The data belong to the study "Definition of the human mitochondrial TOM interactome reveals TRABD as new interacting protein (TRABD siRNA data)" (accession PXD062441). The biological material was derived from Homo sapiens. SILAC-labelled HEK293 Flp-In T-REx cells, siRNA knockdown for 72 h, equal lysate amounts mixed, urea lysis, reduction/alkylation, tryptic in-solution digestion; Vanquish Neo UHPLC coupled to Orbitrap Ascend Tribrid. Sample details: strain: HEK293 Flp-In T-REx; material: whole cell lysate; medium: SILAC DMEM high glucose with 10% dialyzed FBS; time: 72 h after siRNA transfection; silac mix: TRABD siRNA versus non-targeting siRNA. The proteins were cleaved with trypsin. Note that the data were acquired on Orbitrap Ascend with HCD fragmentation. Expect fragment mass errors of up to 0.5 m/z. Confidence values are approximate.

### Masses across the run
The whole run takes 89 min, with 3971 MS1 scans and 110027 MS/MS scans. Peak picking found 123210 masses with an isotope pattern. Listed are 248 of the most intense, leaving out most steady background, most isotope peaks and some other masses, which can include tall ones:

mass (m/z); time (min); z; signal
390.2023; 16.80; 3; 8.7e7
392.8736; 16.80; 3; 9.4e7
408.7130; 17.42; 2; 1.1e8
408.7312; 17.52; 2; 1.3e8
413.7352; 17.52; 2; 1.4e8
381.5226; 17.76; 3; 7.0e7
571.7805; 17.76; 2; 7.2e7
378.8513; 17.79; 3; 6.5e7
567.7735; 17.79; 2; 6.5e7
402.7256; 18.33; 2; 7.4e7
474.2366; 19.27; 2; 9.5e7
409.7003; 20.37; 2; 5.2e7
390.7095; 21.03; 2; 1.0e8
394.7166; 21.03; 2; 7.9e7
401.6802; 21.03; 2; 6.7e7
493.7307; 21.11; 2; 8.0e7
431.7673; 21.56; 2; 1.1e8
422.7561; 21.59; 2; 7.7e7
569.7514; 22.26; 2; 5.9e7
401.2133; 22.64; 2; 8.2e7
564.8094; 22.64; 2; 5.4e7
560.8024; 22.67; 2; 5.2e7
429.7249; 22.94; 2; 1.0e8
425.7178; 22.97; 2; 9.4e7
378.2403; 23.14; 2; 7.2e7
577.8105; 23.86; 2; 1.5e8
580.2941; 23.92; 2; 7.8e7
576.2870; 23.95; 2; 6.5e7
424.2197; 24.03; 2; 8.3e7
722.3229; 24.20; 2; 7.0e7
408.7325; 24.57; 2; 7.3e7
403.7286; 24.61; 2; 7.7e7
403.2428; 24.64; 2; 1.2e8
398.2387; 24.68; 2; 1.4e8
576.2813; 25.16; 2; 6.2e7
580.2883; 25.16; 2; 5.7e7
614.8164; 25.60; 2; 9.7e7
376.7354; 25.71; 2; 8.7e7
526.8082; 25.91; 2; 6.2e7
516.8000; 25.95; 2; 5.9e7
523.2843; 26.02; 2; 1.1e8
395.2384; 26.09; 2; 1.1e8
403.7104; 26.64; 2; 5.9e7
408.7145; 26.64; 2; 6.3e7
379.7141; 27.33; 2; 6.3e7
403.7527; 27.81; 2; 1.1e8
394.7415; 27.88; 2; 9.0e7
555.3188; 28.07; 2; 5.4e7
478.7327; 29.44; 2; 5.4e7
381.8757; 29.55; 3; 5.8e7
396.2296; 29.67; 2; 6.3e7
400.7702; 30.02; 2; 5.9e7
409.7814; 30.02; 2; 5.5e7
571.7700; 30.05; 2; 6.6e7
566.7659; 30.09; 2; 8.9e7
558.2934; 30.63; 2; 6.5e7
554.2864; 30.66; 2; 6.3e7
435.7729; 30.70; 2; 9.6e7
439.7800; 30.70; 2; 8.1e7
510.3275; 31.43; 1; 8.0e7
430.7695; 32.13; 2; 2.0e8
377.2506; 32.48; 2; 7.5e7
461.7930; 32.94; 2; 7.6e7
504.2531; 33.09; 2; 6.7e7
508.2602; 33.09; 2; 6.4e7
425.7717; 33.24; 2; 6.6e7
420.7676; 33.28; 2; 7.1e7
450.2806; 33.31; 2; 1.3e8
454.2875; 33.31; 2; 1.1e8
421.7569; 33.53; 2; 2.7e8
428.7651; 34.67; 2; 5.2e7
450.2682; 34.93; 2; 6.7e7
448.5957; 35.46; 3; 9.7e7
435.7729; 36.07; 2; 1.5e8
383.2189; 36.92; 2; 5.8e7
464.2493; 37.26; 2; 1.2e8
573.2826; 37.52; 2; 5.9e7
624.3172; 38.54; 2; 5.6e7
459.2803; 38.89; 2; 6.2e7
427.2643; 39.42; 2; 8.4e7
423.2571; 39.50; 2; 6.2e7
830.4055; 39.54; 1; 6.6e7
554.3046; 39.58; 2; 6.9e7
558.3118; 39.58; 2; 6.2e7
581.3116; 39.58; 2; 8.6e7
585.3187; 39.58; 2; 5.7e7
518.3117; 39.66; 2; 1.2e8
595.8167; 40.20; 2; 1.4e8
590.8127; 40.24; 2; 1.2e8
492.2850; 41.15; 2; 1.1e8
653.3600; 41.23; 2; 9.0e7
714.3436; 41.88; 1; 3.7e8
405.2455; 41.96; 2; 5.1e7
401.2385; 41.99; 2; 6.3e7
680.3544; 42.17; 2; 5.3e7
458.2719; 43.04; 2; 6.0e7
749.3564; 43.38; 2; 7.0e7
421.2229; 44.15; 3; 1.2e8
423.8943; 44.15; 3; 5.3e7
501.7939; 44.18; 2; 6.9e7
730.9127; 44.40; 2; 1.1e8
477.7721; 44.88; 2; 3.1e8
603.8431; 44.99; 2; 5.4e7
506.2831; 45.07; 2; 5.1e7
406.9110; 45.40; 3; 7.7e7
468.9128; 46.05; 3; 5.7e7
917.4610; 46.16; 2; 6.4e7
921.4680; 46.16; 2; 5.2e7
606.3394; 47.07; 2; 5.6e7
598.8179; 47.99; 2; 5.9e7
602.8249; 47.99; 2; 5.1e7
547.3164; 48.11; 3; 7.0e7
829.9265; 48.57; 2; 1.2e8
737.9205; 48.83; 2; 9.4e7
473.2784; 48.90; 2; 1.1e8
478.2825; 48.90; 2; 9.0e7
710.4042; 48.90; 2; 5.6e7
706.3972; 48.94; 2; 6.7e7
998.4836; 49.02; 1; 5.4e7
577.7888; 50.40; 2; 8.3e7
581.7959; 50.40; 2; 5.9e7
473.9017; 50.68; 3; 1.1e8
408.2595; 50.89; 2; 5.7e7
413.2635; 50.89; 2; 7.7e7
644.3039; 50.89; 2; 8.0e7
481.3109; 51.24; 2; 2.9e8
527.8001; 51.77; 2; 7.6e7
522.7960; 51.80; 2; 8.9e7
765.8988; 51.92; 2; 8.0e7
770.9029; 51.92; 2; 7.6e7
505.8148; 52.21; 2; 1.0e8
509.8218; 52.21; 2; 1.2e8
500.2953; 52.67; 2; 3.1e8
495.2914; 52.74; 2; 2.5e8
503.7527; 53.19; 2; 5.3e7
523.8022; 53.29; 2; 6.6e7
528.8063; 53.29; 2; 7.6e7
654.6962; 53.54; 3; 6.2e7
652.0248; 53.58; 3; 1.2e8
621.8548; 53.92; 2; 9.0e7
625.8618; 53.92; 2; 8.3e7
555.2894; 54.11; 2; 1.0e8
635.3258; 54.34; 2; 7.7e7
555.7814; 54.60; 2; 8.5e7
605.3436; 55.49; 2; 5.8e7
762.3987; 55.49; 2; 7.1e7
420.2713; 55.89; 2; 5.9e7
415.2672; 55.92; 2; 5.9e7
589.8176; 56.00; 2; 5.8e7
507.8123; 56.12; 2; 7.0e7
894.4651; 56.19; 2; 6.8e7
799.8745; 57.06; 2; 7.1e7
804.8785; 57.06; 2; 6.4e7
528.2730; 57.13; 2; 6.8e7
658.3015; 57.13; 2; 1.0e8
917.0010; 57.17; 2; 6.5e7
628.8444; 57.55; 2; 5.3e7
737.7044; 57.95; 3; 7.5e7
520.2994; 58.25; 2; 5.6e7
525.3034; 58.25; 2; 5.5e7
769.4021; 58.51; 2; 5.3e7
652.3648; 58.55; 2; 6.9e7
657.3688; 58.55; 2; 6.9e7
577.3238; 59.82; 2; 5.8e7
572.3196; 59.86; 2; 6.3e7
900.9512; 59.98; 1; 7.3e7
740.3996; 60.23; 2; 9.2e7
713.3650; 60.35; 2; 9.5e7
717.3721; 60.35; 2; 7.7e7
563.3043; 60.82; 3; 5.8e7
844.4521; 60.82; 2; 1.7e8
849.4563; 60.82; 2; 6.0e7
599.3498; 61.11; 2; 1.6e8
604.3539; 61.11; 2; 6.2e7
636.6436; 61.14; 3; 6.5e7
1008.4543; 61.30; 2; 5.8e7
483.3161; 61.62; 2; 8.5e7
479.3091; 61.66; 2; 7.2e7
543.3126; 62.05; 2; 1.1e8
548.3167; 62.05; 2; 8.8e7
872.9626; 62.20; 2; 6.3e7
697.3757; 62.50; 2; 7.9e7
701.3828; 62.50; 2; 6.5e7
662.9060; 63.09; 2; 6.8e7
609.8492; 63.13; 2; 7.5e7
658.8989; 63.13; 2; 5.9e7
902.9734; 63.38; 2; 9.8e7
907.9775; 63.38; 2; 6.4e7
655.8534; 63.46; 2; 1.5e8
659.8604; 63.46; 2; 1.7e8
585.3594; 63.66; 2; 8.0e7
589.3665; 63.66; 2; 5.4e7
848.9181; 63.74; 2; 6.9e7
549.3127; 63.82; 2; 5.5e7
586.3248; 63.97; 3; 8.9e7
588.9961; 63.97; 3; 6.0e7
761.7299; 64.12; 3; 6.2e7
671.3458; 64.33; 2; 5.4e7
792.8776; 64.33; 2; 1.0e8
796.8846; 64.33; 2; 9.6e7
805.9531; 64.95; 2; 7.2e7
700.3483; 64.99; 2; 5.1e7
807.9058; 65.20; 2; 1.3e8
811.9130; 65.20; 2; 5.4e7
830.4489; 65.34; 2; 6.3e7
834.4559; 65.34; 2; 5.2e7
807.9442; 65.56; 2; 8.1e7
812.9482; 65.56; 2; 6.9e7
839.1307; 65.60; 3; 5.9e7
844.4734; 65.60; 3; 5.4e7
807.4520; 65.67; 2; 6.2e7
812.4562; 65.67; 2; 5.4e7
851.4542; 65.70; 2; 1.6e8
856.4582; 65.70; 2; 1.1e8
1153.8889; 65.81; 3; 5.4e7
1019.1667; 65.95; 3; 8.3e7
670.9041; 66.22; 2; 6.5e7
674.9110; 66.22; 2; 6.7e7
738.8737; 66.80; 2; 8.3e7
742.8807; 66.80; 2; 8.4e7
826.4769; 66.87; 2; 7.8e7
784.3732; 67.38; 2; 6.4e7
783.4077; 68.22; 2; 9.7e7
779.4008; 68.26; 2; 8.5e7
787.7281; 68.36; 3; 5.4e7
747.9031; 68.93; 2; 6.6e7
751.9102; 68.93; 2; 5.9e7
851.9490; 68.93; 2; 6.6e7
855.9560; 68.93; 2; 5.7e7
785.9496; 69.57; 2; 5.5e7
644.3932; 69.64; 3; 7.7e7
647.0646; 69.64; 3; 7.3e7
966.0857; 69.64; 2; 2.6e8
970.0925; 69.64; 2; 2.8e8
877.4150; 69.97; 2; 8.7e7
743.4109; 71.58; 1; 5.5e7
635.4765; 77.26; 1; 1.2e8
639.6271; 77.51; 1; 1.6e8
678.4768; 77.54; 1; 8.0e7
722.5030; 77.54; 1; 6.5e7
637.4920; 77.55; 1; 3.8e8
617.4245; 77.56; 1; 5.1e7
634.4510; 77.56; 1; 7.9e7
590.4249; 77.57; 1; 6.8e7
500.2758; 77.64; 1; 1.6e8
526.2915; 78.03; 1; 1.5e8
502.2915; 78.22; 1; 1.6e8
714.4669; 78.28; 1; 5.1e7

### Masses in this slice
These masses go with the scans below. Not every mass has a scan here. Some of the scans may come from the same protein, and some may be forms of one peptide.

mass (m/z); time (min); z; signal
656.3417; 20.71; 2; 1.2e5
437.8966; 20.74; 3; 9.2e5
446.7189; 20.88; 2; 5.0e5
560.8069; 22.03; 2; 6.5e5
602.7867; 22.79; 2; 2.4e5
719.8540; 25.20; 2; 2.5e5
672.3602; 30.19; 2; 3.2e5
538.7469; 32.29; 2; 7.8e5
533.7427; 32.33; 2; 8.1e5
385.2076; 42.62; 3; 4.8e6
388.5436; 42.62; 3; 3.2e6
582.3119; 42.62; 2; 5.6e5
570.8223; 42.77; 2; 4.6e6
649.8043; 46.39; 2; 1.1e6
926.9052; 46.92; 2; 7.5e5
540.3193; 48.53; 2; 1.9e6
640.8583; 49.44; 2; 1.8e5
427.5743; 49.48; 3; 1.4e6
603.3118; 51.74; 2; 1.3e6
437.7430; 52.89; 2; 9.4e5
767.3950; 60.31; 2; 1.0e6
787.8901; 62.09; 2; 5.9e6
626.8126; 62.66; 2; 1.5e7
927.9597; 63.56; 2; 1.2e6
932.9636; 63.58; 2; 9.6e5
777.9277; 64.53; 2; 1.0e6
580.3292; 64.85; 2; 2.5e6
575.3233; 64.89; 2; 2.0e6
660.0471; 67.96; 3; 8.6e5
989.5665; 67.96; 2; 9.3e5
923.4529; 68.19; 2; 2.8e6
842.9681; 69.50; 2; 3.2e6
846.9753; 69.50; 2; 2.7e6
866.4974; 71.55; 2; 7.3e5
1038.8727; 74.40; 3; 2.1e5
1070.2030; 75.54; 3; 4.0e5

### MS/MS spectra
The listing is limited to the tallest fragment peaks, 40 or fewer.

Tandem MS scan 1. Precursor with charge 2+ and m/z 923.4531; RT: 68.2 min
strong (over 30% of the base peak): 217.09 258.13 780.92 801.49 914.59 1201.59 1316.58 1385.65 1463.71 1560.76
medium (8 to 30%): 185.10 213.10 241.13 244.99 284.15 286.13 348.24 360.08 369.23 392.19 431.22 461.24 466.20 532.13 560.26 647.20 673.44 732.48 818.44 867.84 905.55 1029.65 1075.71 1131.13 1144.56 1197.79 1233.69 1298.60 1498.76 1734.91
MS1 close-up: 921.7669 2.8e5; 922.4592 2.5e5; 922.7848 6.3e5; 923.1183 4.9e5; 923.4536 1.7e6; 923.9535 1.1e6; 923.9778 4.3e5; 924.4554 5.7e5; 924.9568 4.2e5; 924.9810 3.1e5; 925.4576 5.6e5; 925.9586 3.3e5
Fragment assignments: 185.10 y1 +R(+10) | 284.15 y2 +V | 431.22 y3 +F | 560.26 y4 +E | 673.44 y5 +L | 801.49 y6 +Q | 1029.65 y8 +DI | 1144.56 y9 +D | 1201.59 y10 +G | 1316.58 y11 +D | 1463.71 y12 +F | 732.48 y12^2+ | 1560.76 y13 +P | 780.92 y13^2+ | 286.13 b2 +WV | 1298.60 y11-H2O | 258.13 a2
Sequences that fit:
  WVPFDGDDIQLEFVR(+10) | almost certain, 99%

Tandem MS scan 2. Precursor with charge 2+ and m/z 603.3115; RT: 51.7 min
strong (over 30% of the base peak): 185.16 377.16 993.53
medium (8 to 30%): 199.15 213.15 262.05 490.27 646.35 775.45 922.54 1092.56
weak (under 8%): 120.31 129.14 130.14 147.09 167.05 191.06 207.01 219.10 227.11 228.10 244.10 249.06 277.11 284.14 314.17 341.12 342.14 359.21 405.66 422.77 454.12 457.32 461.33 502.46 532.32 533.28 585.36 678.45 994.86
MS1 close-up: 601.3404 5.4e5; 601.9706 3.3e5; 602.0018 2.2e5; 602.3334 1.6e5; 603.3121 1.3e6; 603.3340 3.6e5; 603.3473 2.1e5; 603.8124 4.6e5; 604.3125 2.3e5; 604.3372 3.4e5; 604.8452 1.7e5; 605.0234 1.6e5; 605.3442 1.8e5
Fragment assignments: 314.17 y2 +ER(+10) | 461.33 y3 +F | 532.32 y4 +A | 646.35 y5 +N | 775.45 y6 +E | 922.54 y7 +F | 993.53 y8 +A | 1092.56 y9 +V | 213.15 b2 +IV | 284.14 b3 +A | 185.16 y1 or a2
Sequences that fit:
  IVAFENAFER(+10) | almost certain, 99%

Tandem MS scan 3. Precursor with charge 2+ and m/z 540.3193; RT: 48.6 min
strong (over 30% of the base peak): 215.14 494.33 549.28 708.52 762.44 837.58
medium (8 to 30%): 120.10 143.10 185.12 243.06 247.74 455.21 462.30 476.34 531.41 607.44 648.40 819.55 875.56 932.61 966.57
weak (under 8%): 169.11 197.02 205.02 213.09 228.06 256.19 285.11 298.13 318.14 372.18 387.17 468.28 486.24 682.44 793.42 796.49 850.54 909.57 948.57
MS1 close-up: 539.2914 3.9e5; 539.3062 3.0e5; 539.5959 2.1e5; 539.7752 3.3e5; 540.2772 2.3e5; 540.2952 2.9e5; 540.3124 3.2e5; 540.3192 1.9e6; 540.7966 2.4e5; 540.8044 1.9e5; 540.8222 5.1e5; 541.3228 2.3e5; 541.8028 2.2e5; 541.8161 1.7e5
Fragment assignments: 185.12 y1 +R(+10) | 298.13 y2 +I | 494.33 y4 +PV | 247.74 y4^2+ | 607.44 y5 +L | 708.52 y6 +T | 837.58 y7 +E | 966.57 y8 +E | 243.06 b2 +LE | 372.18 b3 +E | 476.34 y4-H2O | 819.55 y7-H2O | 948.57 y8-H2O | 455.21 b4-H2O | 215.14 a2 | 531.41 prec-H2O^2+
Sequences that fit:
  LEETLPVIR(+10) | almost certain, 99%

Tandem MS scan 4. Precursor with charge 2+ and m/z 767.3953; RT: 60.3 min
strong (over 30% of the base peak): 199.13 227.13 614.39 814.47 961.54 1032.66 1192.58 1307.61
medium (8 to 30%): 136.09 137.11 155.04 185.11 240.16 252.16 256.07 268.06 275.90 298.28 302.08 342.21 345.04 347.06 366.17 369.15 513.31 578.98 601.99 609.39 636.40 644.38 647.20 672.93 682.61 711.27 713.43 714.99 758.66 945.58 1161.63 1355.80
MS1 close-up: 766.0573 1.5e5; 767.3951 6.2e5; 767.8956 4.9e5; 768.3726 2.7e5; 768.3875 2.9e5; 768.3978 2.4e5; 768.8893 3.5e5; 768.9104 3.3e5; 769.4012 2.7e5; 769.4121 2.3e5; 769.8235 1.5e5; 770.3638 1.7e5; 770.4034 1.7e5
Fragment assignments: 155.04 y1 +K(+8) | 252.16 y2 +P | 366.17 y3 +N | 513.31 y4 +F | 614.39 y5 +T | 713.43 y6 +V | 814.47 y7 +T | 961.54 y8 +F | 1032.66 y9 +A | 1192.58 y10 +C(cam) | 1307.61 y11 +D | 227.13 b2 +II | 342.21 b3 +D | 137.11 y1-H2O | 199.13 a2 | 758.66 prec-H2O^2+
Sequences that fit:
  IIDC(cam)AFTVTFNPK(+8) | almost certain, 99%

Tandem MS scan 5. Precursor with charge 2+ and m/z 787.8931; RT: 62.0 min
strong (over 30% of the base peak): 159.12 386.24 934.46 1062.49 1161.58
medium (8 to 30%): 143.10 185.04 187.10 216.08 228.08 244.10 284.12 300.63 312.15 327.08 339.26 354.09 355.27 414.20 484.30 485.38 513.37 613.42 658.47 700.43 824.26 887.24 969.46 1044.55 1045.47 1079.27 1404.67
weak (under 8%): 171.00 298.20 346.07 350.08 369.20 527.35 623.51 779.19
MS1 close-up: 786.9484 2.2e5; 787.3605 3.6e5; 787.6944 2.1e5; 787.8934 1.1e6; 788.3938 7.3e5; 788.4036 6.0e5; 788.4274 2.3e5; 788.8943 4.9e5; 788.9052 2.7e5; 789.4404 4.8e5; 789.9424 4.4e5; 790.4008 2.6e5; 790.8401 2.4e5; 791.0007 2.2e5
Fragment assignments: 185.04 y1 +R(+10) | 298.20 y2 +L | 355.27 y3 +G | 484.30 y4 +E | 613.42 y5 +E | 700.43 y6 +S | 934.46 y8 +FS | 1062.49 y9 +Q | 1161.58 y10 +V | 1404.67 y12 +GW | 171.00 b2 +GL | 228.08 b3 +G | 414.20 b4 +W | 513.37 b5 +V | 1044.55 y9-H2O | 623.51 b6-H2O | 143.10 a2 | 386.24 a4 | 779.19 prec-H2O^2+ | 159.12 imm W
Sequences that fit:
  GLGWVQFSSEEGLR(+10) | almost certain, 99%

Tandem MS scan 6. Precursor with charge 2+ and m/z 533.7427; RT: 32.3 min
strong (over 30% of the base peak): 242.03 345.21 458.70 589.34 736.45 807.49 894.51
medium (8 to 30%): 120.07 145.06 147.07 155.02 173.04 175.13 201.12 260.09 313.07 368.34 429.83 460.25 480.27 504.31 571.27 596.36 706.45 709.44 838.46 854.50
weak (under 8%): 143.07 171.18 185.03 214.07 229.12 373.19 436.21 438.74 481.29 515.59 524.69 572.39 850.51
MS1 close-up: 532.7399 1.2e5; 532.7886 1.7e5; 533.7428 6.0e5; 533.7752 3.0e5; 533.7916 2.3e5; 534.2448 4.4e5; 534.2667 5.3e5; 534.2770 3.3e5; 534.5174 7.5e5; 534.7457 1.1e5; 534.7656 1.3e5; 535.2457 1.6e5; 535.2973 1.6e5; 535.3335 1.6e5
Fragment assignments: 175.13 y1 +R | 345.21 y3 +GL | 460.25 y4 +D | 589.34 y5 +E | 736.45 y6 +F | 807.49 y7 +A | 894.51 y8 +S | 173.04 b2 +DG | 260.09 b3 +S | 571.27 y5-H2O | 438.74 y8-H2O^2+ | 155.02 b2-H2O | 242.03 b3-H2O | 313.07 b4-H2O | 145.06 a2 | 524.69 prec-H2O^2+ | 120.07 imm F
Sequences that fit:
  DGSAFEDGLR | almost certain, 99%

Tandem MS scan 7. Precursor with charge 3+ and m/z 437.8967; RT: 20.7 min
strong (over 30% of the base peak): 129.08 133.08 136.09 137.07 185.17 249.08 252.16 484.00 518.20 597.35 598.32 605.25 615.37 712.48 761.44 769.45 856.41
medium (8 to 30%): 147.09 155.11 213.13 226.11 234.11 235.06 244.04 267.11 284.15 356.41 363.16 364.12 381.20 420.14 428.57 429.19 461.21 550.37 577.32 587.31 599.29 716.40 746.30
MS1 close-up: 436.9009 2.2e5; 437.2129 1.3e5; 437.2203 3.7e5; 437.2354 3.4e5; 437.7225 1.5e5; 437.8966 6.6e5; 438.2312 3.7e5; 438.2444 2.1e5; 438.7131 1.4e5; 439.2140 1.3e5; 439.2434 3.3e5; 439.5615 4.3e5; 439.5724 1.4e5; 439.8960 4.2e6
Fragment assignments: 155.11 y1 +K(+8) | 252.16 y2 +P | 381.20 y3 +E | 518.20 y4 +H | 615.37 y5 +P | 712.48 y6 +P | 769.45 y7 +G | 856.41 y8 +S | 429.19 y8^2+ | 550.37 y10^2+ +DQ | 213.13 b2 +LV | 234.11 y2-H2O | 235.06 y2-NH3 | 363.16 y3-H2O | 598.32 y5-NH3 | 185.17 a2
Sequences that fit:
  LVDQSGPPHEPK(+8) | almost certain, 99%

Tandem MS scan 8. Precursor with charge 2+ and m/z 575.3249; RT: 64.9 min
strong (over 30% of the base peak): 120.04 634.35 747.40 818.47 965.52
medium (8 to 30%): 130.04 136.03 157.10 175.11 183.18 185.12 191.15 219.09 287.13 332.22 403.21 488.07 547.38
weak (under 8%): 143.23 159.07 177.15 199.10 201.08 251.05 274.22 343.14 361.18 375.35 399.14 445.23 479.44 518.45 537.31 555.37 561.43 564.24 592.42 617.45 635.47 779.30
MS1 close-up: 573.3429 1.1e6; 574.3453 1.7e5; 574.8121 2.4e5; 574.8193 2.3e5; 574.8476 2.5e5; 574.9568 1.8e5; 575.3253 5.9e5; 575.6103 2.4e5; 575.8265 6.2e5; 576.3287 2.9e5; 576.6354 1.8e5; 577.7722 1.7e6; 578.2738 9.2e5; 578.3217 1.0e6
Fragment assignments: 175.11 y1 +R | 274.22 y2 +V | 547.38 y4 +C(cam)L | 634.35 y5 +S | 747.40 y6 +I | 818.47 y7 +A | 965.52 y8 +F | 185.12 b2 +AL | 332.22 b3 +F | 403.21 b4 +A | 617.45 y5-NH3 | 375.35 a4 | 157.10 a2 or y1-H2O | 120.04 imm F | 635.47 y5 iso1
Sequences that fit:
  ALFAISC(cam)LVR | almost certain, 99%

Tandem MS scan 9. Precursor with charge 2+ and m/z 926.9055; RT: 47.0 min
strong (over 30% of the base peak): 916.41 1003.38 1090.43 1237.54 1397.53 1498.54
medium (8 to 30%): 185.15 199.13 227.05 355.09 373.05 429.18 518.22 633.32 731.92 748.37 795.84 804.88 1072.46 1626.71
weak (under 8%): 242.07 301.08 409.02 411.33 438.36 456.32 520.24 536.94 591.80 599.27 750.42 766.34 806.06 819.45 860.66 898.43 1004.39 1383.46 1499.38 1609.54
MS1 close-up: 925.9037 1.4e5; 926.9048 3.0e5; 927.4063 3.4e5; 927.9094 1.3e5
Fragment assignments: 185.15 y1 +R(+10) | 518.22 y4 +SMD | 633.32 y5 +D | 748.37 y6 +D | 819.45 y7 +A | 916.41 y8 +P | 1003.38 y9 +S | 1090.43 y10 +S | 1237.54 y11 +F | 1397.53 y12 +C(cam) | 1498.54 y13 +T | 1626.71 y14 +Q | 227.05 b2 +LL | 355.09 b3 +Q | 456.32 b4 +T | 898.43 y8-H2O | 1072.46 y10-H2O | 536.94 y10-H2O^2+ | 1609.54 y14-NH3 | 804.88 y14-H2O^2+ | 438.36 b4-H2O | 599.27 b5-NH3 | 199.13 a2 | 1004.39 y9 iso1 | 1499.38 y13 iso1
Sequences that fit:
  LLQTC(cam)FSSPADDSMDR(+10) | almost certain, 99%

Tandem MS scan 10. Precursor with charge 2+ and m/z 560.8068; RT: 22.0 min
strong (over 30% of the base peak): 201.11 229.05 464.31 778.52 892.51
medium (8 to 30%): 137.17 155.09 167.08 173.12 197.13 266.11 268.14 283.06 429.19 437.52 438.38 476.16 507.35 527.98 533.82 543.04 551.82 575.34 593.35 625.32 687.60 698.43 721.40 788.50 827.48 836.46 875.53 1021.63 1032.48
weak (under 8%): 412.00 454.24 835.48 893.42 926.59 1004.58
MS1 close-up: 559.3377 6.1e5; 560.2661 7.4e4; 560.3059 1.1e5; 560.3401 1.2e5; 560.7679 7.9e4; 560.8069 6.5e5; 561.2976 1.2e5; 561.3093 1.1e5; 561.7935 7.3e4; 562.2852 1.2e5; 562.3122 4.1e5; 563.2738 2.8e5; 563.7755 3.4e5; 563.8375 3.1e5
Fragment assignments: 155.09 y1 +K(+8) | 268.14 y2 +I | 464.31 y4 +PV | 593.35 y5 +E | 721.40 y6 +Q | 778.52 y7 +G | 892.51 y8 +N | 1021.63 y9 +E | 229.05 b2 +VE | 137.17 y1-H2O | 575.34 y5-H2O | 875.53 y8-NH3 | 1004.58 y9-NH3 | 835.48 b8-H2O | 201.11 a2 | 551.82 prec-H2O^2+ | 893.42 y8 iso1
Sequences that fit:
  VENGQEPVIK(+8) | almost certain, 99%

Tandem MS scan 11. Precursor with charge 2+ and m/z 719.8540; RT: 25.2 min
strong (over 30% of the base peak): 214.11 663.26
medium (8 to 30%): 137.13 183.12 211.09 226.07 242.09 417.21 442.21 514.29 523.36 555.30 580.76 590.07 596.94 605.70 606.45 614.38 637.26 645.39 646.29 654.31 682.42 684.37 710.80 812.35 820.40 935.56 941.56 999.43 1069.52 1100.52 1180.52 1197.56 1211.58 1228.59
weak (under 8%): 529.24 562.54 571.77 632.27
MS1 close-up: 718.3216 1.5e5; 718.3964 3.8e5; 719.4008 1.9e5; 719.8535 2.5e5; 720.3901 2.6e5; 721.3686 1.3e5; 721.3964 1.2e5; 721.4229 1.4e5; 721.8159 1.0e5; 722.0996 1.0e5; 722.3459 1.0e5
Fragment assignments: 417.21 y3 +K(+8)DF | 682.42 y5 +EK(+8) | 999.43 y8 +SDD | 1100.52 y9 +T | 1228.59 y10 +Q | 663.26 y11^2+ +P | 211.09 b2 +LP | 1211.58 y10-NH3 | 654.31 y11-H2O^2+ | 183.12 a2 | 710.80 prec-H2O^2+
Sequences that fit:
  LPQTSDDEK(+8)K(+8)DF | almost certain, 99%

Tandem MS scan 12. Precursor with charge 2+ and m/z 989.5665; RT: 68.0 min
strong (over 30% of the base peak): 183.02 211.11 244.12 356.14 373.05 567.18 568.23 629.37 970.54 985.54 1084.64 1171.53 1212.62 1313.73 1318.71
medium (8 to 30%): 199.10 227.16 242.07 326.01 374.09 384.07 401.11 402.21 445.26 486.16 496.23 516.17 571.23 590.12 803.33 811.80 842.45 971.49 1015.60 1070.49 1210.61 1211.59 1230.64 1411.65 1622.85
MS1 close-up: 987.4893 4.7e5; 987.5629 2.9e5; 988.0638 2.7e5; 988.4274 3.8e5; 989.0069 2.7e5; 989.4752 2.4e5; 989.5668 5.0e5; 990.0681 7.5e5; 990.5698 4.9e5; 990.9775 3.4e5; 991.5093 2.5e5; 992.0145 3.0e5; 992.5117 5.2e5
Fragment assignments: 242.07 y2 +SK(+8) | 571.23 y5 +NTN | 985.54 y9 | 1084.64 y10 +V | 1212.62 y11 +Q | 1313.73 y12 +T | 811.80 y15^2+ +PLV | 227.16 b2 +LL | 199.10 a2 | 356.14 y3 or b3 | 1622.85 y15 or b15
Sequences that fit:
  LLEPLVTQVTTLVNTNSK(+8) | almost certain, 99%

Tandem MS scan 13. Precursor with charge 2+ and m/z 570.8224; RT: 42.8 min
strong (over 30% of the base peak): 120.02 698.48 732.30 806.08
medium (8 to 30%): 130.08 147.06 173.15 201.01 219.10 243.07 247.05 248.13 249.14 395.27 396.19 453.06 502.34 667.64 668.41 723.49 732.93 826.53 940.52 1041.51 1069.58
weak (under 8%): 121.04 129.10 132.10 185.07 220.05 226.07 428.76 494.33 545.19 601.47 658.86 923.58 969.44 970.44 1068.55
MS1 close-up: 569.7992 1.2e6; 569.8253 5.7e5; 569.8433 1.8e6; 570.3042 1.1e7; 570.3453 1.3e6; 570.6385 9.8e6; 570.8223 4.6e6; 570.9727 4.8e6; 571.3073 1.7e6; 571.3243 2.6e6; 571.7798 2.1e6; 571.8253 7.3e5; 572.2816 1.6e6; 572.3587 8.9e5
Fragment assignments: 185.07 y1 +R(+10) | 502.34 y4 +AFV | 601.47 y5 +V | 698.48 y6 +P | 826.53 y7 +Q | 940.52 y8 +N | 201.01 b2 +SI | 923.58 y8-NH3 | 173.15 a2 | 120.02 imm F
Sequences that fit:
  SINQPVAFVR(+10) | almost certain, 99%

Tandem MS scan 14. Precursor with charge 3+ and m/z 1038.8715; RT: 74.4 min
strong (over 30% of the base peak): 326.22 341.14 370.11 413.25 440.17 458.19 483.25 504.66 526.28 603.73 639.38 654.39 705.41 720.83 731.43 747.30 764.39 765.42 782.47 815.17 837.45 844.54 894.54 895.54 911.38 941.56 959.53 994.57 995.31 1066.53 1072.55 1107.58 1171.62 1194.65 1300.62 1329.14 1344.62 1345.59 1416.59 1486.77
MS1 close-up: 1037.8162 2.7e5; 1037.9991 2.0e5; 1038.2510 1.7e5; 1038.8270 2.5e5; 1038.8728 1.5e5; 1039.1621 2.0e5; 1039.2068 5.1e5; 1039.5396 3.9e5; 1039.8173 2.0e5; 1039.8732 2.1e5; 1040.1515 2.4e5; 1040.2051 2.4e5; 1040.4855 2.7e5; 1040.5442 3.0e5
Fragment assignments: 326.22 y3 +NGK(+8) | 413.25 y4 +S | 526.28 y5 +L | 654.39 y6 +Q | 782.47 y7 +Q | 895.54 y8 +I | 994.57 y9 +V | 1107.58 y10 +I | 1194.65 y11 +S | 1486.77 y13 +EY | 1329.14 y24^2+ | 458.19 b5 | 837.45 b9 | 1416.59 b14 | 765.42 b15^2+ +L | 815.17 b16^2+ +V | 440.17 b5-H2O
Sequences that fit:
  VGETAPPNAYTVTDLVEYSIVIQQLSNGK(+8) | highly likely, 90%

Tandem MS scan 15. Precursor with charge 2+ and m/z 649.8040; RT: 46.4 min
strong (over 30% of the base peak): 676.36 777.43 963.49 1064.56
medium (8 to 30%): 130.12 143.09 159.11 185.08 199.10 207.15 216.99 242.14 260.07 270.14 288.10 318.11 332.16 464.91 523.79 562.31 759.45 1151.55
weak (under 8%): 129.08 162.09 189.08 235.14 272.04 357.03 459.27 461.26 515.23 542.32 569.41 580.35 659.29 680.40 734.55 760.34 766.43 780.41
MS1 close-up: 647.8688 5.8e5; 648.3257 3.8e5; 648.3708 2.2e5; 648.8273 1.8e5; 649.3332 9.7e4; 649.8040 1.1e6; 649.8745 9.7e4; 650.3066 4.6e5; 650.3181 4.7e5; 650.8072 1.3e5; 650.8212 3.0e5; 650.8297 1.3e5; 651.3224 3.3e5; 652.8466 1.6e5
Fragment assignments: 185.08 y1 +R(+10) | 332.16 y2 +F | 461.26 y3 +E | 562.31 y4 +T | 676.36 y5 +N | 777.43 y6 +T | 963.49 y7 +W | 1064.56 y8 +T | 1151.55 y9 +S | 235.14 b2 +FS | 659.29 y5-NH3 | 759.45 y6-H2O | 523.79 y8-H2O^2+ | 216.99 b2-H2O | 318.11 b3-H2O | 207.15 a2 | 159.11 imm W
Sequences that fit:
  FSTWTNTEFR(+10) | almost certain, 99%

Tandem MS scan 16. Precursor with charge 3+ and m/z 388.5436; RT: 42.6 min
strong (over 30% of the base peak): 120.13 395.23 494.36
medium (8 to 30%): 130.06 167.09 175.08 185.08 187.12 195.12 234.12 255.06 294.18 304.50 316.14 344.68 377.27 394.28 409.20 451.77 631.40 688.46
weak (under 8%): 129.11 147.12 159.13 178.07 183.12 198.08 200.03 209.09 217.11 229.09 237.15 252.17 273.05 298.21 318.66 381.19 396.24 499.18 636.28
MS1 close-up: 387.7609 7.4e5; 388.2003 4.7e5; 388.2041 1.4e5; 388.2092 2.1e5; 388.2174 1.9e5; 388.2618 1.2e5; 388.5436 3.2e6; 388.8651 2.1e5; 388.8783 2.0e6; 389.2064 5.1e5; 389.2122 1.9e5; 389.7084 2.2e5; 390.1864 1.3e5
Fragment assignments: 185.08 y1 +R(+10) | 298.21 y2 +I | 395.23 y3 +P | 494.36 y4 +V | 631.40 y5 +H | 316.14 y5^2+ | 688.46 y6 +G | 344.68 y6^2+ | 394.28 y7^2+ +V | 451.77 y8^2+ +D | 167.09 y1-H2O | 234.12 a2 | 377.27 y3-H2O or b3 | 120.13 imm F | 396.24 y3 iso1
Sequences that fit:
  NFDVGHVPIR(+10) | almost certain, 99%

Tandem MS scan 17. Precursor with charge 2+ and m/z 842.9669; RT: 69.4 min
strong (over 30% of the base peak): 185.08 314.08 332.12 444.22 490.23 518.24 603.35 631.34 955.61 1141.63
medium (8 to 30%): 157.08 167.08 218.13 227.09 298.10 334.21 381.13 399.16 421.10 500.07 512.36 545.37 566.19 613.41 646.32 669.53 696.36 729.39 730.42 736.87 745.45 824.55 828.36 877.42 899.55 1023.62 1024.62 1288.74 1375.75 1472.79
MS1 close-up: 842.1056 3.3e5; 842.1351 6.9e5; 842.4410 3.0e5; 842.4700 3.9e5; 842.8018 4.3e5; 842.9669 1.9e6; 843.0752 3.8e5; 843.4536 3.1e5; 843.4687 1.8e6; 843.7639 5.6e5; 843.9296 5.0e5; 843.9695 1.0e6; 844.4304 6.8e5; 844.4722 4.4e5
Fragment assignments: 218.13 y2 +AK | 444.22 y4 +PE | 545.37 y5 +T | 745.45 y7 +SL | 955.61 y9 +IP | 1141.63 y10 +W | 1288.74 y11 +F | 1375.75 y12 +S | 1472.79 y13 +P | 736.87 y13^2+ | 730.42 b6 | 824.55 y8-H2O | 185.08 a2
Sequences that fit:
  VLPSFWIPSLTPEAK | almost certain, 99%

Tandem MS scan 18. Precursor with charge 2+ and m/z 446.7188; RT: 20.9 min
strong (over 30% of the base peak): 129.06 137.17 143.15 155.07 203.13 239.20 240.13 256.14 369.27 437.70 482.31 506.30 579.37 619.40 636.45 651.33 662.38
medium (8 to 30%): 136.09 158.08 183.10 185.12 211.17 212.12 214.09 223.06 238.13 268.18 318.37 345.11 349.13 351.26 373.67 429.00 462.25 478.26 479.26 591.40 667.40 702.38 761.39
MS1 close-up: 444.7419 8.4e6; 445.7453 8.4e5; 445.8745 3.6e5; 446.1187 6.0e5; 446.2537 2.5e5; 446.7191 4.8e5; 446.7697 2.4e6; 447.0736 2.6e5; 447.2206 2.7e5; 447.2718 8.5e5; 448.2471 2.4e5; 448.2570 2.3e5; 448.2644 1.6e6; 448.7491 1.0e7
Fragment assignments: 155.07 y1 +K(+8) | 662.38 y6 | 761.39 y7 +V | 137.17 y1-H2O | 203.13 a2 | 318.37 y2 or b3 | 437.70 prec-H2O^2+ | 136.09 imm Y
Sequences that fit:
  MVSADAYK(+8) | more likely than not, 65%
  none of these | less likely, 35%

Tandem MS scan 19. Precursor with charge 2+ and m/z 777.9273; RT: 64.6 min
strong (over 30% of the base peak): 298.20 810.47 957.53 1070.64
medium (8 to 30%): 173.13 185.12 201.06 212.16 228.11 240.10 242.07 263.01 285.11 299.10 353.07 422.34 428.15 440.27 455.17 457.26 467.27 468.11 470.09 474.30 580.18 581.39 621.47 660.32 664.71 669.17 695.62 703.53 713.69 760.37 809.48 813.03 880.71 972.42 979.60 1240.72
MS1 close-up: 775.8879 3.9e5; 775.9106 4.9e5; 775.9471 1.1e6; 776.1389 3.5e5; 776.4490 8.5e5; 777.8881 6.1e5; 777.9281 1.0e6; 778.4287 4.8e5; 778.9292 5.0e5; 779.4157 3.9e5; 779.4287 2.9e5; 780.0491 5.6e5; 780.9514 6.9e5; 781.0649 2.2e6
Fragment assignments: 185.12 y1 +R(+10) | 298.20 y2 +L | 810.47 y8 | 957.53 y9 +F | 1070.64 y10 +L | 1240.72 y12 +GI | 201.06 b2 +SI | 467.27 b5-H2O | 173.13 a2 | 457.26 a5
Sequences that fit:
  SINGILFPGGSVDLR(+10) | almost certain, 99%

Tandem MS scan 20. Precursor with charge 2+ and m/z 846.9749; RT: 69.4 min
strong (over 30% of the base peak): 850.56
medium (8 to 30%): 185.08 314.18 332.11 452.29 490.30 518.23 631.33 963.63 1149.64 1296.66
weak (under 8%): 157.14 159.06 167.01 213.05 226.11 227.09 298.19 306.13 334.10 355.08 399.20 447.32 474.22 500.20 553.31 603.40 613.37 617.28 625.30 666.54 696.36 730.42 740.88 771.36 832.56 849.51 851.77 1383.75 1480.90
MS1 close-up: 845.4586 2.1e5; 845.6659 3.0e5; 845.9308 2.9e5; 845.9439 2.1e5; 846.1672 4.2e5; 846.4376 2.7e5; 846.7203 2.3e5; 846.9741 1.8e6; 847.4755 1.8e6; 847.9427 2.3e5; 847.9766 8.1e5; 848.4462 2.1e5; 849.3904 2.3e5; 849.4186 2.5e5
Compared with scan 17, the neutral mass is about 8.02 Da heavier. Shared peaks include that scan's b6. Shifted by that mass: that scan's y2 to 226.11, y4 to 452.29, y5 to 553.31, y9 to 963.63, y10 to 1149.64.
Fragment assignments: 226.11 y2 +AK(+8) | 452.29 y4 +PE | 553.31 y5 +T | 666.54 y6 +L | 850.56 y8 +PS | 963.63 y9 +I | 1149.64 y10 +W | 1296.66 y11 +F | 1383.75 y12 +S | 1480.90 y13 +P | 740.88 y13^2+ | 213.05 b2 +VL | 730.42 b6 | 832.56 y8-H2O | 185.08 a2 | 159.06 imm W
Sequences that fit:
  VLPSFWIPSLTPEAK(+8) | almost certain, 99%

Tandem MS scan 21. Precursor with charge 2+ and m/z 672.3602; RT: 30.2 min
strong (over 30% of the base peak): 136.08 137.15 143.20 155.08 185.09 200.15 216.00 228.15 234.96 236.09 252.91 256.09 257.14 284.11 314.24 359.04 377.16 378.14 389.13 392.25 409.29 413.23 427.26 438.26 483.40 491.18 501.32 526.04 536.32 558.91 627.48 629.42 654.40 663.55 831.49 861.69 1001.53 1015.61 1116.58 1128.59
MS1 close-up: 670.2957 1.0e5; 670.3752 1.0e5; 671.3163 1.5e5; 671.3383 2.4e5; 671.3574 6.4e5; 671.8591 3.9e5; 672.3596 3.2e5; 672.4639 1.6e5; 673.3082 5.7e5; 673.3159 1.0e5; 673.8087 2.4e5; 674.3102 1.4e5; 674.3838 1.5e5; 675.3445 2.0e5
Fragment assignments: 155.08 y1 +K(+8) | 536.32 y5 | 831.49 y8 +SHA | 1001.53 y10 +GI | 501.32 y10^2+ | 1116.58 y11 +D | 558.91 y11^2+ | 228.15 b2 +NL | 137.15 y1-H2O | 200.15 a2 | 663.55 prec-H2O^2+
Sequences that fit:
  NLDGISHAPNAVK(+8) | highly likely, 85%
  none of these | less likely, 15%

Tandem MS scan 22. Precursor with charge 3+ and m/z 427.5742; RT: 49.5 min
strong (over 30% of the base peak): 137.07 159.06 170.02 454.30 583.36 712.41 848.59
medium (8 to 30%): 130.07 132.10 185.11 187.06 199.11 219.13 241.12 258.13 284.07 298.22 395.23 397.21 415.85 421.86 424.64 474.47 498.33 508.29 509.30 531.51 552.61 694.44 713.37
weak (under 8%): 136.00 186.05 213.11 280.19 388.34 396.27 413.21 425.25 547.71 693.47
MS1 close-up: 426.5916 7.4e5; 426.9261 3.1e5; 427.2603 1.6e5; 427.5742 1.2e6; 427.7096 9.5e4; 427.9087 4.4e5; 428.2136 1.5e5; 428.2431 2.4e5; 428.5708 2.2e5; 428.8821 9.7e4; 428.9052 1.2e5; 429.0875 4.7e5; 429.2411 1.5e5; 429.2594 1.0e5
Fragment assignments: 185.11 y1 +R(+10) | 298.22 y2 +L | 397.21 y3 +V | 199.11 y3^2+ | 454.30 y4 +G | 583.36 y5 +E | 712.41 y6 +E | 848.59 y7 +K(+8) | 424.64 y7^2+ | 498.33 y8^2+ +F | 547.71 y9^2+ +V | 280.19 y2-H2O | 415.85 y7-H2O^2+ | 258.13 a2 | 421.86 prec-H2O^3+ | 159.06 imm W | 713.37 y6 iso1
Sequences that fit:
  WVFK(+8)EEGVLR(+10) | almost certain, 99%

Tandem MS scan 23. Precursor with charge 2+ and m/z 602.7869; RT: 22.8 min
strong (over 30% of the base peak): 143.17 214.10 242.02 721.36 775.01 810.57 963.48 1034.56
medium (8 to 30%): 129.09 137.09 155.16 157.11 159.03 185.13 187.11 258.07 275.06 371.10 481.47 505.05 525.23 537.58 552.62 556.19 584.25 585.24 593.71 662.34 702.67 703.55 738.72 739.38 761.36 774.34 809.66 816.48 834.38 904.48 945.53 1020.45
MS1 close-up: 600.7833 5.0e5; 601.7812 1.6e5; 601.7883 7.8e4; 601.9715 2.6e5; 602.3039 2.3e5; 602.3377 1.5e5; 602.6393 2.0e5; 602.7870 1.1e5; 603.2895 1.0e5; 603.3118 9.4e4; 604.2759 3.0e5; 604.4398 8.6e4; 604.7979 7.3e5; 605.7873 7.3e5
Fragment assignments: 721.36 y6 | 834.38 y7 +L | 963.48 y8 +E | 1034.56 y9 +A | 242.02 b2 +(cam)-IA | 371.10 b3 +E | 143.17 a1 | 214.10 a2 | 593.71 prec-H2O^2+
Sequences that fit:
  (cam)-IAELSEDDQK | more likely than not, 80%
  none of these | less likely, 20%

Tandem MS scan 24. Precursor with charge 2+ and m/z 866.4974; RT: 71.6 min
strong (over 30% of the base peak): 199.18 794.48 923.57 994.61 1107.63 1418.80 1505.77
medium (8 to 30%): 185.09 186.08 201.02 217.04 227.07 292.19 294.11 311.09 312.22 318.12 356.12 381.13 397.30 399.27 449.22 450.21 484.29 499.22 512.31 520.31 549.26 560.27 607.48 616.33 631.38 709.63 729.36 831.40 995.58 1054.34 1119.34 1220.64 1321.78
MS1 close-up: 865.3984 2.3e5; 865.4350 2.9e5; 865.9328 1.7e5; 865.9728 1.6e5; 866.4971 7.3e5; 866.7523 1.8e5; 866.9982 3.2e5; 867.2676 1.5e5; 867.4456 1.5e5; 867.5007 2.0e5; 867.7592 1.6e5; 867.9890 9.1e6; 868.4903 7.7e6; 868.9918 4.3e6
Fragment assignments: 185.09 y1 +R(+10) | 397.30 y3 +VL | 560.27 y4 +Y | 631.38 y5 +A | 794.48 y6 +Y | 923.57 y7 +E | 994.61 y8 +A | 1107.63 y9 +L | 1220.64 y10 +L | 1321.78 y11 +T | 1418.80 y12 +P | 1505.77 y13 +S | 227.07 b2 +II | 512.31 b5 +SPT | 607.48 b6-H2O | 199.18 a2 | 484.29 a5 | 995.58 y8 iso1
Sequences that fit:
  IISPTLLAEYAYVLR(+10) | almost certain, 99%

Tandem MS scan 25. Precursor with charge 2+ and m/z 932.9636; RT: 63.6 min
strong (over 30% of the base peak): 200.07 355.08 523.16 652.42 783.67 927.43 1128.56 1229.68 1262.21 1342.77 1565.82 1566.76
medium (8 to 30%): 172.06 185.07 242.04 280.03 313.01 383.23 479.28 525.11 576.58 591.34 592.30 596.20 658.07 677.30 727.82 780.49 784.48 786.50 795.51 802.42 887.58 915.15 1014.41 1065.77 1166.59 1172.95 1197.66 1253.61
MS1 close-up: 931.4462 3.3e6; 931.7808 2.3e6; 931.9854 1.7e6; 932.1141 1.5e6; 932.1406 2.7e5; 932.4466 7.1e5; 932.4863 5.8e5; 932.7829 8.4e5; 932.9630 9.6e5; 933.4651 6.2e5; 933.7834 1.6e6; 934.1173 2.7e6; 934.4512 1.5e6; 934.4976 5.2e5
Fragment assignments: 185.07 y1 +R(+10) | 242.04 y2 +G | 355.08 y3 +L | 652.42 y6 +PSL | 780.49 y7 +Q | 927.43 y8 +F | 1014.41 y9 +S | 1128.56 y10 +N | 1229.68 y11 +T | 1342.77 y12 +L | 523.16 b4 | 280.03 a2
Sequences that fit:
  C(cam)FNTLTNSFQPSLLGR(+10) | almost certain, 99%

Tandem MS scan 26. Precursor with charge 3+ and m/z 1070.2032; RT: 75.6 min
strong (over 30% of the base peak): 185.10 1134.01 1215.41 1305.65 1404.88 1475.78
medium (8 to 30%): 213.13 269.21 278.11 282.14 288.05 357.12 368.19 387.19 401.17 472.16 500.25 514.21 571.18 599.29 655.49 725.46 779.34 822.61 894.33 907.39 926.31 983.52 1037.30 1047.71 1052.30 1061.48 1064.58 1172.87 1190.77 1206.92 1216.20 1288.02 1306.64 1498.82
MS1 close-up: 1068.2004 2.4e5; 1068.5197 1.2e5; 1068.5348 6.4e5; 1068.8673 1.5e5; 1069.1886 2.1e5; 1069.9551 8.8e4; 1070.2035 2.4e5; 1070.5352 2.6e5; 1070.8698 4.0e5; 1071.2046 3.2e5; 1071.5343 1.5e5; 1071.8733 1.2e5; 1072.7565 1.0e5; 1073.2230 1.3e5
Fragment assignments: 269.21 y2 +NK(+8) | 368.19 y3 +V | 725.46 y6 +LED | 1305.65 y11 | 1404.88 y12 +V | 1475.78 y13 +A | 926.31 y16^2+ +DFL | 983.52 y17^2+ +D | 1134.01 y20^2+ +TSI | 1190.77 y21^2+ +I | 1498.82 y27^2+ | 1037.30 y28^3+ +L | 213.13 b2 +VL | 500.25 b5 +TDA | 599.29 b6 +V | 185.10 a2 | 1064.58 prec-H2O^3+ | 1306.64 y11 iso1
Sequences that fit:
  VLTDAVDDITSIDDFLAVSENHILEDVNK(+8) | highly likely, 90%

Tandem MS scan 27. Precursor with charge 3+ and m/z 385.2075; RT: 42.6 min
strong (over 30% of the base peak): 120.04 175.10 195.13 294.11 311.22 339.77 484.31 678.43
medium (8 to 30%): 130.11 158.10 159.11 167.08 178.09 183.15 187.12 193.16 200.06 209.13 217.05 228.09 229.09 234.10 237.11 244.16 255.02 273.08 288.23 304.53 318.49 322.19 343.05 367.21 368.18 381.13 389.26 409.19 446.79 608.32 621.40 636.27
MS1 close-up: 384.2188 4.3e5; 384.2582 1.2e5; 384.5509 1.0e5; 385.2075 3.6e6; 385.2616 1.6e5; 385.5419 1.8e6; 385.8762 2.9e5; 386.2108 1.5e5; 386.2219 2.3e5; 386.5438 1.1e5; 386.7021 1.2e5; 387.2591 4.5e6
Against scan 16, this peptide measures about 10.01 Da lighter. Shifted by that mass, divided by the ion's charge: that scan's y1 to 175.10, y2 to 288.23, y4 to 484.31, y5 to 621.40, y5^2+ to 311.22.
Fragment assignments: 175.10 y1 +R | 288.23 y2 +I | 193.16 y3^2+ +P | 484.31 y4 +V | 621.40 y5 +H | 311.22 y5^2+ | 678.43 y6 +G | 339.77 y6^2+ | 389.26 y7^2+ +V | 446.79 y8^2+ +D | 158.10 y1-NH3 | 367.21 y3-H2O | 244.16 b2-H2O | 234.10 a2 | 120.04 imm F
Sequences that fit:
  NFDVGHVPIR | almost certain, 99%

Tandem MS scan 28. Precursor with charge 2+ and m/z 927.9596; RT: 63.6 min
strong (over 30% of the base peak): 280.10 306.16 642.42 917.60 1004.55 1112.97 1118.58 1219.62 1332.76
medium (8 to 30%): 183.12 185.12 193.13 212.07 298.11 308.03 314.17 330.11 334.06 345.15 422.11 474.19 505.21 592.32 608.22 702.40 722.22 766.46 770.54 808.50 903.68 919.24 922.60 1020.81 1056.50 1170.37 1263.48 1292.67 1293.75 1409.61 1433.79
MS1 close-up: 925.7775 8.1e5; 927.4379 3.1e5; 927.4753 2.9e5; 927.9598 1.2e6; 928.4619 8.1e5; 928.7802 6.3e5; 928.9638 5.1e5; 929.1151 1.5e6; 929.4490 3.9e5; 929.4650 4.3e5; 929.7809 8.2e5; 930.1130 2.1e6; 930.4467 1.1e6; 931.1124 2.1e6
Relative to scan 25, the neutral mass is about 10.01 Da lighter. Moved by the same mass: scan 25's y3 to 345.15, y6 to 642.42, y7 to 770.54, y8 to 917.60, y9 to 1004.55.
Fragment assignments: 345.15 y3 +LGR | 642.42 y6 +PSL | 770.54 y7 +Q | 917.60 y8 +F | 1004.55 y9 +S | 1118.58 y10 +N | 1219.62 y11 +T | 1332.76 y12 +L | 1433.79 y13 +T | 308.03 b2 +C(cam)F | 422.11 b3 +N | 505.21 b4-H2O | 280.10 a2 | 608.22 a5 | 919.24 prec-H2O^2+
Sequences that fit:
  C(cam)FNTLTNSFQPSLLGR | almost certain, 99%

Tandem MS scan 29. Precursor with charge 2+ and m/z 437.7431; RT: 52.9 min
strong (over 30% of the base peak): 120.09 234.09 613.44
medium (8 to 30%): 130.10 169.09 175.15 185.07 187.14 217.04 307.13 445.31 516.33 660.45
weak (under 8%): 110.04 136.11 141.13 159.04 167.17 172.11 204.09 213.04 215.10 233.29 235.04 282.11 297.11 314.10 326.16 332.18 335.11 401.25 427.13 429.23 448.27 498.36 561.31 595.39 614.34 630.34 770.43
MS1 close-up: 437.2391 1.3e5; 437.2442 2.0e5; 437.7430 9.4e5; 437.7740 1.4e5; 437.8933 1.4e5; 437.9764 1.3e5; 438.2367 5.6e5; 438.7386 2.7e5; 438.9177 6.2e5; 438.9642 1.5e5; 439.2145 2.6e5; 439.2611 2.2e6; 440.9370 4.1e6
Fragment assignments: 185.07 y1 +R(+10) | 332.18 y2 +F | 445.31 y3 +I | 516.33 y4 +A | 613.44 y5 +P | 307.13 y5^2+ | 167.17 y1-H2O | 314.10 y2-H2O | 498.36 y4-H2O | 595.39 y5-H2O | 234.09 a2 | 120.09 imm F | 614.34 y5 iso1
Sequences that fit:
  NFPAIFR(+10) | almost certain, 99%

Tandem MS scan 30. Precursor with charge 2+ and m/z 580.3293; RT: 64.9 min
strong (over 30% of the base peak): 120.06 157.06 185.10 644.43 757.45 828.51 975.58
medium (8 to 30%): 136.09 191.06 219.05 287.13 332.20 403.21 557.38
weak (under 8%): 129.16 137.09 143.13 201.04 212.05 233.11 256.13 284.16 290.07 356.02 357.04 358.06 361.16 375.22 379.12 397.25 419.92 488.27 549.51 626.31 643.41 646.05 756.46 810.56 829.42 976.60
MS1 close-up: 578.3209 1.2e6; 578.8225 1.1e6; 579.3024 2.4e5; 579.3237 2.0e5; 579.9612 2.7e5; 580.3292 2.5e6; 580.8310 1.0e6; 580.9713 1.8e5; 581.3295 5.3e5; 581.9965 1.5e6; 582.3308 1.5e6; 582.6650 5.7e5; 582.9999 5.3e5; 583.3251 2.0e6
Compared with scan 8, the neutral mass is about 10.01 Da heavier. Recurring here: that scan's b3 and b4. Moved by the same mass: scan 8's y2 to 284.16, y4 to 557.38, y5 to 644.43, y6 to 757.45, y7 to 828.51.
Fragment assignments: 284.16 y2 +VR(+10) | 397.25 y3 +L | 557.38 y4 +C(cam) | 644.43 y5 +S | 757.45 y6 +I | 828.51 y7 +A | 975.58 y8 +F | 332.20 b3 +ALF | 403.21 b4 +A | 626.31 y5-H2O | 810.56 y7-H2O | 157.06 a2 | 375.22 a4 | 185.10 y1 or b2 | 120.06 imm F | 829.42 y7 iso1 | 976.60 y8 iso1
Sequences that fit:
  ALFAISC(cam)LVR(+10) | almost certain, 99%

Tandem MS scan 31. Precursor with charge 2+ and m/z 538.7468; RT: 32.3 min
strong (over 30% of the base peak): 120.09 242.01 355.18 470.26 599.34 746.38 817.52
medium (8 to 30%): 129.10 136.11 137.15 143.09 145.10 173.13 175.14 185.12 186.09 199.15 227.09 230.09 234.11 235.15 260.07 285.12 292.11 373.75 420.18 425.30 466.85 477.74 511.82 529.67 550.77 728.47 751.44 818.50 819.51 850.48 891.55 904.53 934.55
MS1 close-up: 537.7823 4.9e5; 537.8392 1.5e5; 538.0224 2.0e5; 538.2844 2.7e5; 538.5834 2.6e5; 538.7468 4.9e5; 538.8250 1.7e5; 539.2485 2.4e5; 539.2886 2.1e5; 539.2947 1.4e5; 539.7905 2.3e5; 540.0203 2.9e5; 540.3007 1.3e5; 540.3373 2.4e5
Relative to scan 6, this peptide measures about 10.01 Da heavier. Recurring here: that scan's b2 and b3. Shifted by that mass: scan 6's y1 to 185.12, y3 to 355.18, y4 to 470.26, y5 to 599.34, y6 to 746.38.
Fragment assignments: 185.12 y1 +R(+10) | 355.18 y3 +GL | 470.26 y4 +D | 599.34 y5 +E | 746.38 y6 +F | 373.75 y6^2+ | 817.52 y7 +A | 904.53 y8 +S | 173.13 b2 +DG | 260.07 b3 +S | 242.01 b3-H2O | 145.10 a2 | 529.67 prec-H2O^2+ | 120.09 imm F | 818.50 y7 iso1
Sequences that fit:
  DGSAFEDGLR(+10) | almost certain, 99%

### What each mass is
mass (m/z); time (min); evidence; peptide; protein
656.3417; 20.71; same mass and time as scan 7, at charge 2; LVDQSGPPHEPK(+8); ADAR
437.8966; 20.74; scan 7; LVDQSGPPHEPK(+8); ADAR
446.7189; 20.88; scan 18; MVSADAYK(+8) (uncertain); CNP, if the peptide is right
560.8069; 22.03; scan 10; VENGQEPVIK(+8); ADAR
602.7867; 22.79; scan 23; (cam)-IAELSEDDQK (uncertain); GTPBP4, if the peptide is right
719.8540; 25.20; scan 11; LPQTSDDEK(+8)K(+8)DF; SLIRP
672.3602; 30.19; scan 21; NLDGISHAPNAVK(+8); GGH
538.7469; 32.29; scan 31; DGSAFEDGLR(+10); ADAR
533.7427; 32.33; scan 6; DGSAFEDGLR; ADAR
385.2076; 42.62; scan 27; NFDVGHVPIR; METAP2
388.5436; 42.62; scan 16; NFDVGHVPIR(+10); METAP2
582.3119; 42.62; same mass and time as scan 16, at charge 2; NFDVGHVPIR(+10); METAP2
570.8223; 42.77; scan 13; SINQPVAFVR(+10); SLIRP
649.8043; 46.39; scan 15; FSTWTNTEFR(+10); EPHX1
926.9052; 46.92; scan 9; LLQTC(cam)FSSPADDSMDR(+10); HSPBP1
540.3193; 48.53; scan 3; LEETLPVIR(+10); GET3
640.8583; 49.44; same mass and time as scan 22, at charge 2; WVFK(+8)EEGVLR(+10); DDOST
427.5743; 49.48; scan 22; WVFK(+8)EEGVLR(+10); DDOST
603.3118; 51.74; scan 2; IVAFENAFER(+10); USO1
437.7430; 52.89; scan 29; NFPAIFR(+10); METTL1
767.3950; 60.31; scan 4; IIDC(cam)AFTVTFNPK(+8); METAP2
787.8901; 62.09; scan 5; GLGWVQFSSEEGLR(+10); SLIRP
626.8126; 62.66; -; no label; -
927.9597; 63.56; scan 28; C(cam)FNTLTNSFQPSLLGR; ADAR
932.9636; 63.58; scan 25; C(cam)FNTLTNSFQPSLLGR(+10); ADAR
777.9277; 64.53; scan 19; SINGILFPGGSVDLR(+10); GGH
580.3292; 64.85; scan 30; ALFAISC(cam)LVR(+10); HSPBP1
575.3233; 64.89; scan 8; ALFAISC(cam)LVR; HSPBP1
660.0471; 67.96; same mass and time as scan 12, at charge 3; LLEPLVTQVTTLVNTNSK(+8); CTNNA1
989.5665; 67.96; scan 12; LLEPLVTQVTTLVNTNSK(+8); CTNNA1
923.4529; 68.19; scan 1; WVPFDGDDIQLEFVR(+10); DDOST
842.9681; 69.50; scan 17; VLPSFWIPSLTPEAK; NOSIP
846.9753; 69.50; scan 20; VLPSFWIPSLTPEAK(+8); NOSIP
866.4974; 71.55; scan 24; IISPTLLAEYAYVLR(+10); METTL1
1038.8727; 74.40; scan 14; VGETAPPNAYTVTDLVEYSIVIQQLSNGK(+8); DDOST
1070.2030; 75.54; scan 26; VLTDAVDDITSIDDFLAVSENHILEDVNK(+8); CTNNA1

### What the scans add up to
- Scans 1, 14 and 22: 3 peptides of Dolichyl-diphosphooligosaccharide--protein glycosyltransferase 48 kDa subunit (DDOST, P39656). These scans cover residues 298-307 and 316-359 of its 456 residues.
- Scans 4, 16 and 27: 2 peptides of Methionine aminopeptidase 2 (METAP2, P50579). These scans cover residues 260-272 and 386-395 of its 478 residues.
- Scans 5, 11 and 13: 3 peptides of SRA stem-loop-interacting RNA-binding protein, mitochondrial (SLIRP, Q9GZT3). These scans cover residues 15-24, 61-74 and 98-109 of its 109 residues.
- Scans 6, 7, 10, 25, 28 and 31: 4 peptides of Double-stranded RNA-specific adenosine deaminase (ADAR, P55265). These scans cover residues 409-418, 746-757, 851-866 and 1087-1096 of its 1226 residues.
- Scans 8, 9 and 30: 2 peptides of Hsp70-binding protein 1 (HSPBP1, Q9NZL4). These scans cover residues 208-217 and 344-359 of its 359 residues.
- Scans 12 and 26: 2 peptides of Catenin alpha-1 (CTNNA1, P35221). These scans cover residues 28-45 and 497-525 of its 906 residues.
- Scans 19 and 21: 2 peptides of Gamma-glutamyl hydrolase (GGH, Q92820). These scans cover residues 89-103 and 254-266 of its 318 residues.
- Scans 24 and 29: 2 peptides of tRNA (guanine-N(7)-)-methyltransferase (METTL1, Q9UBP6). These scans cover residues 175-189 and 251-257 of its 276 residues.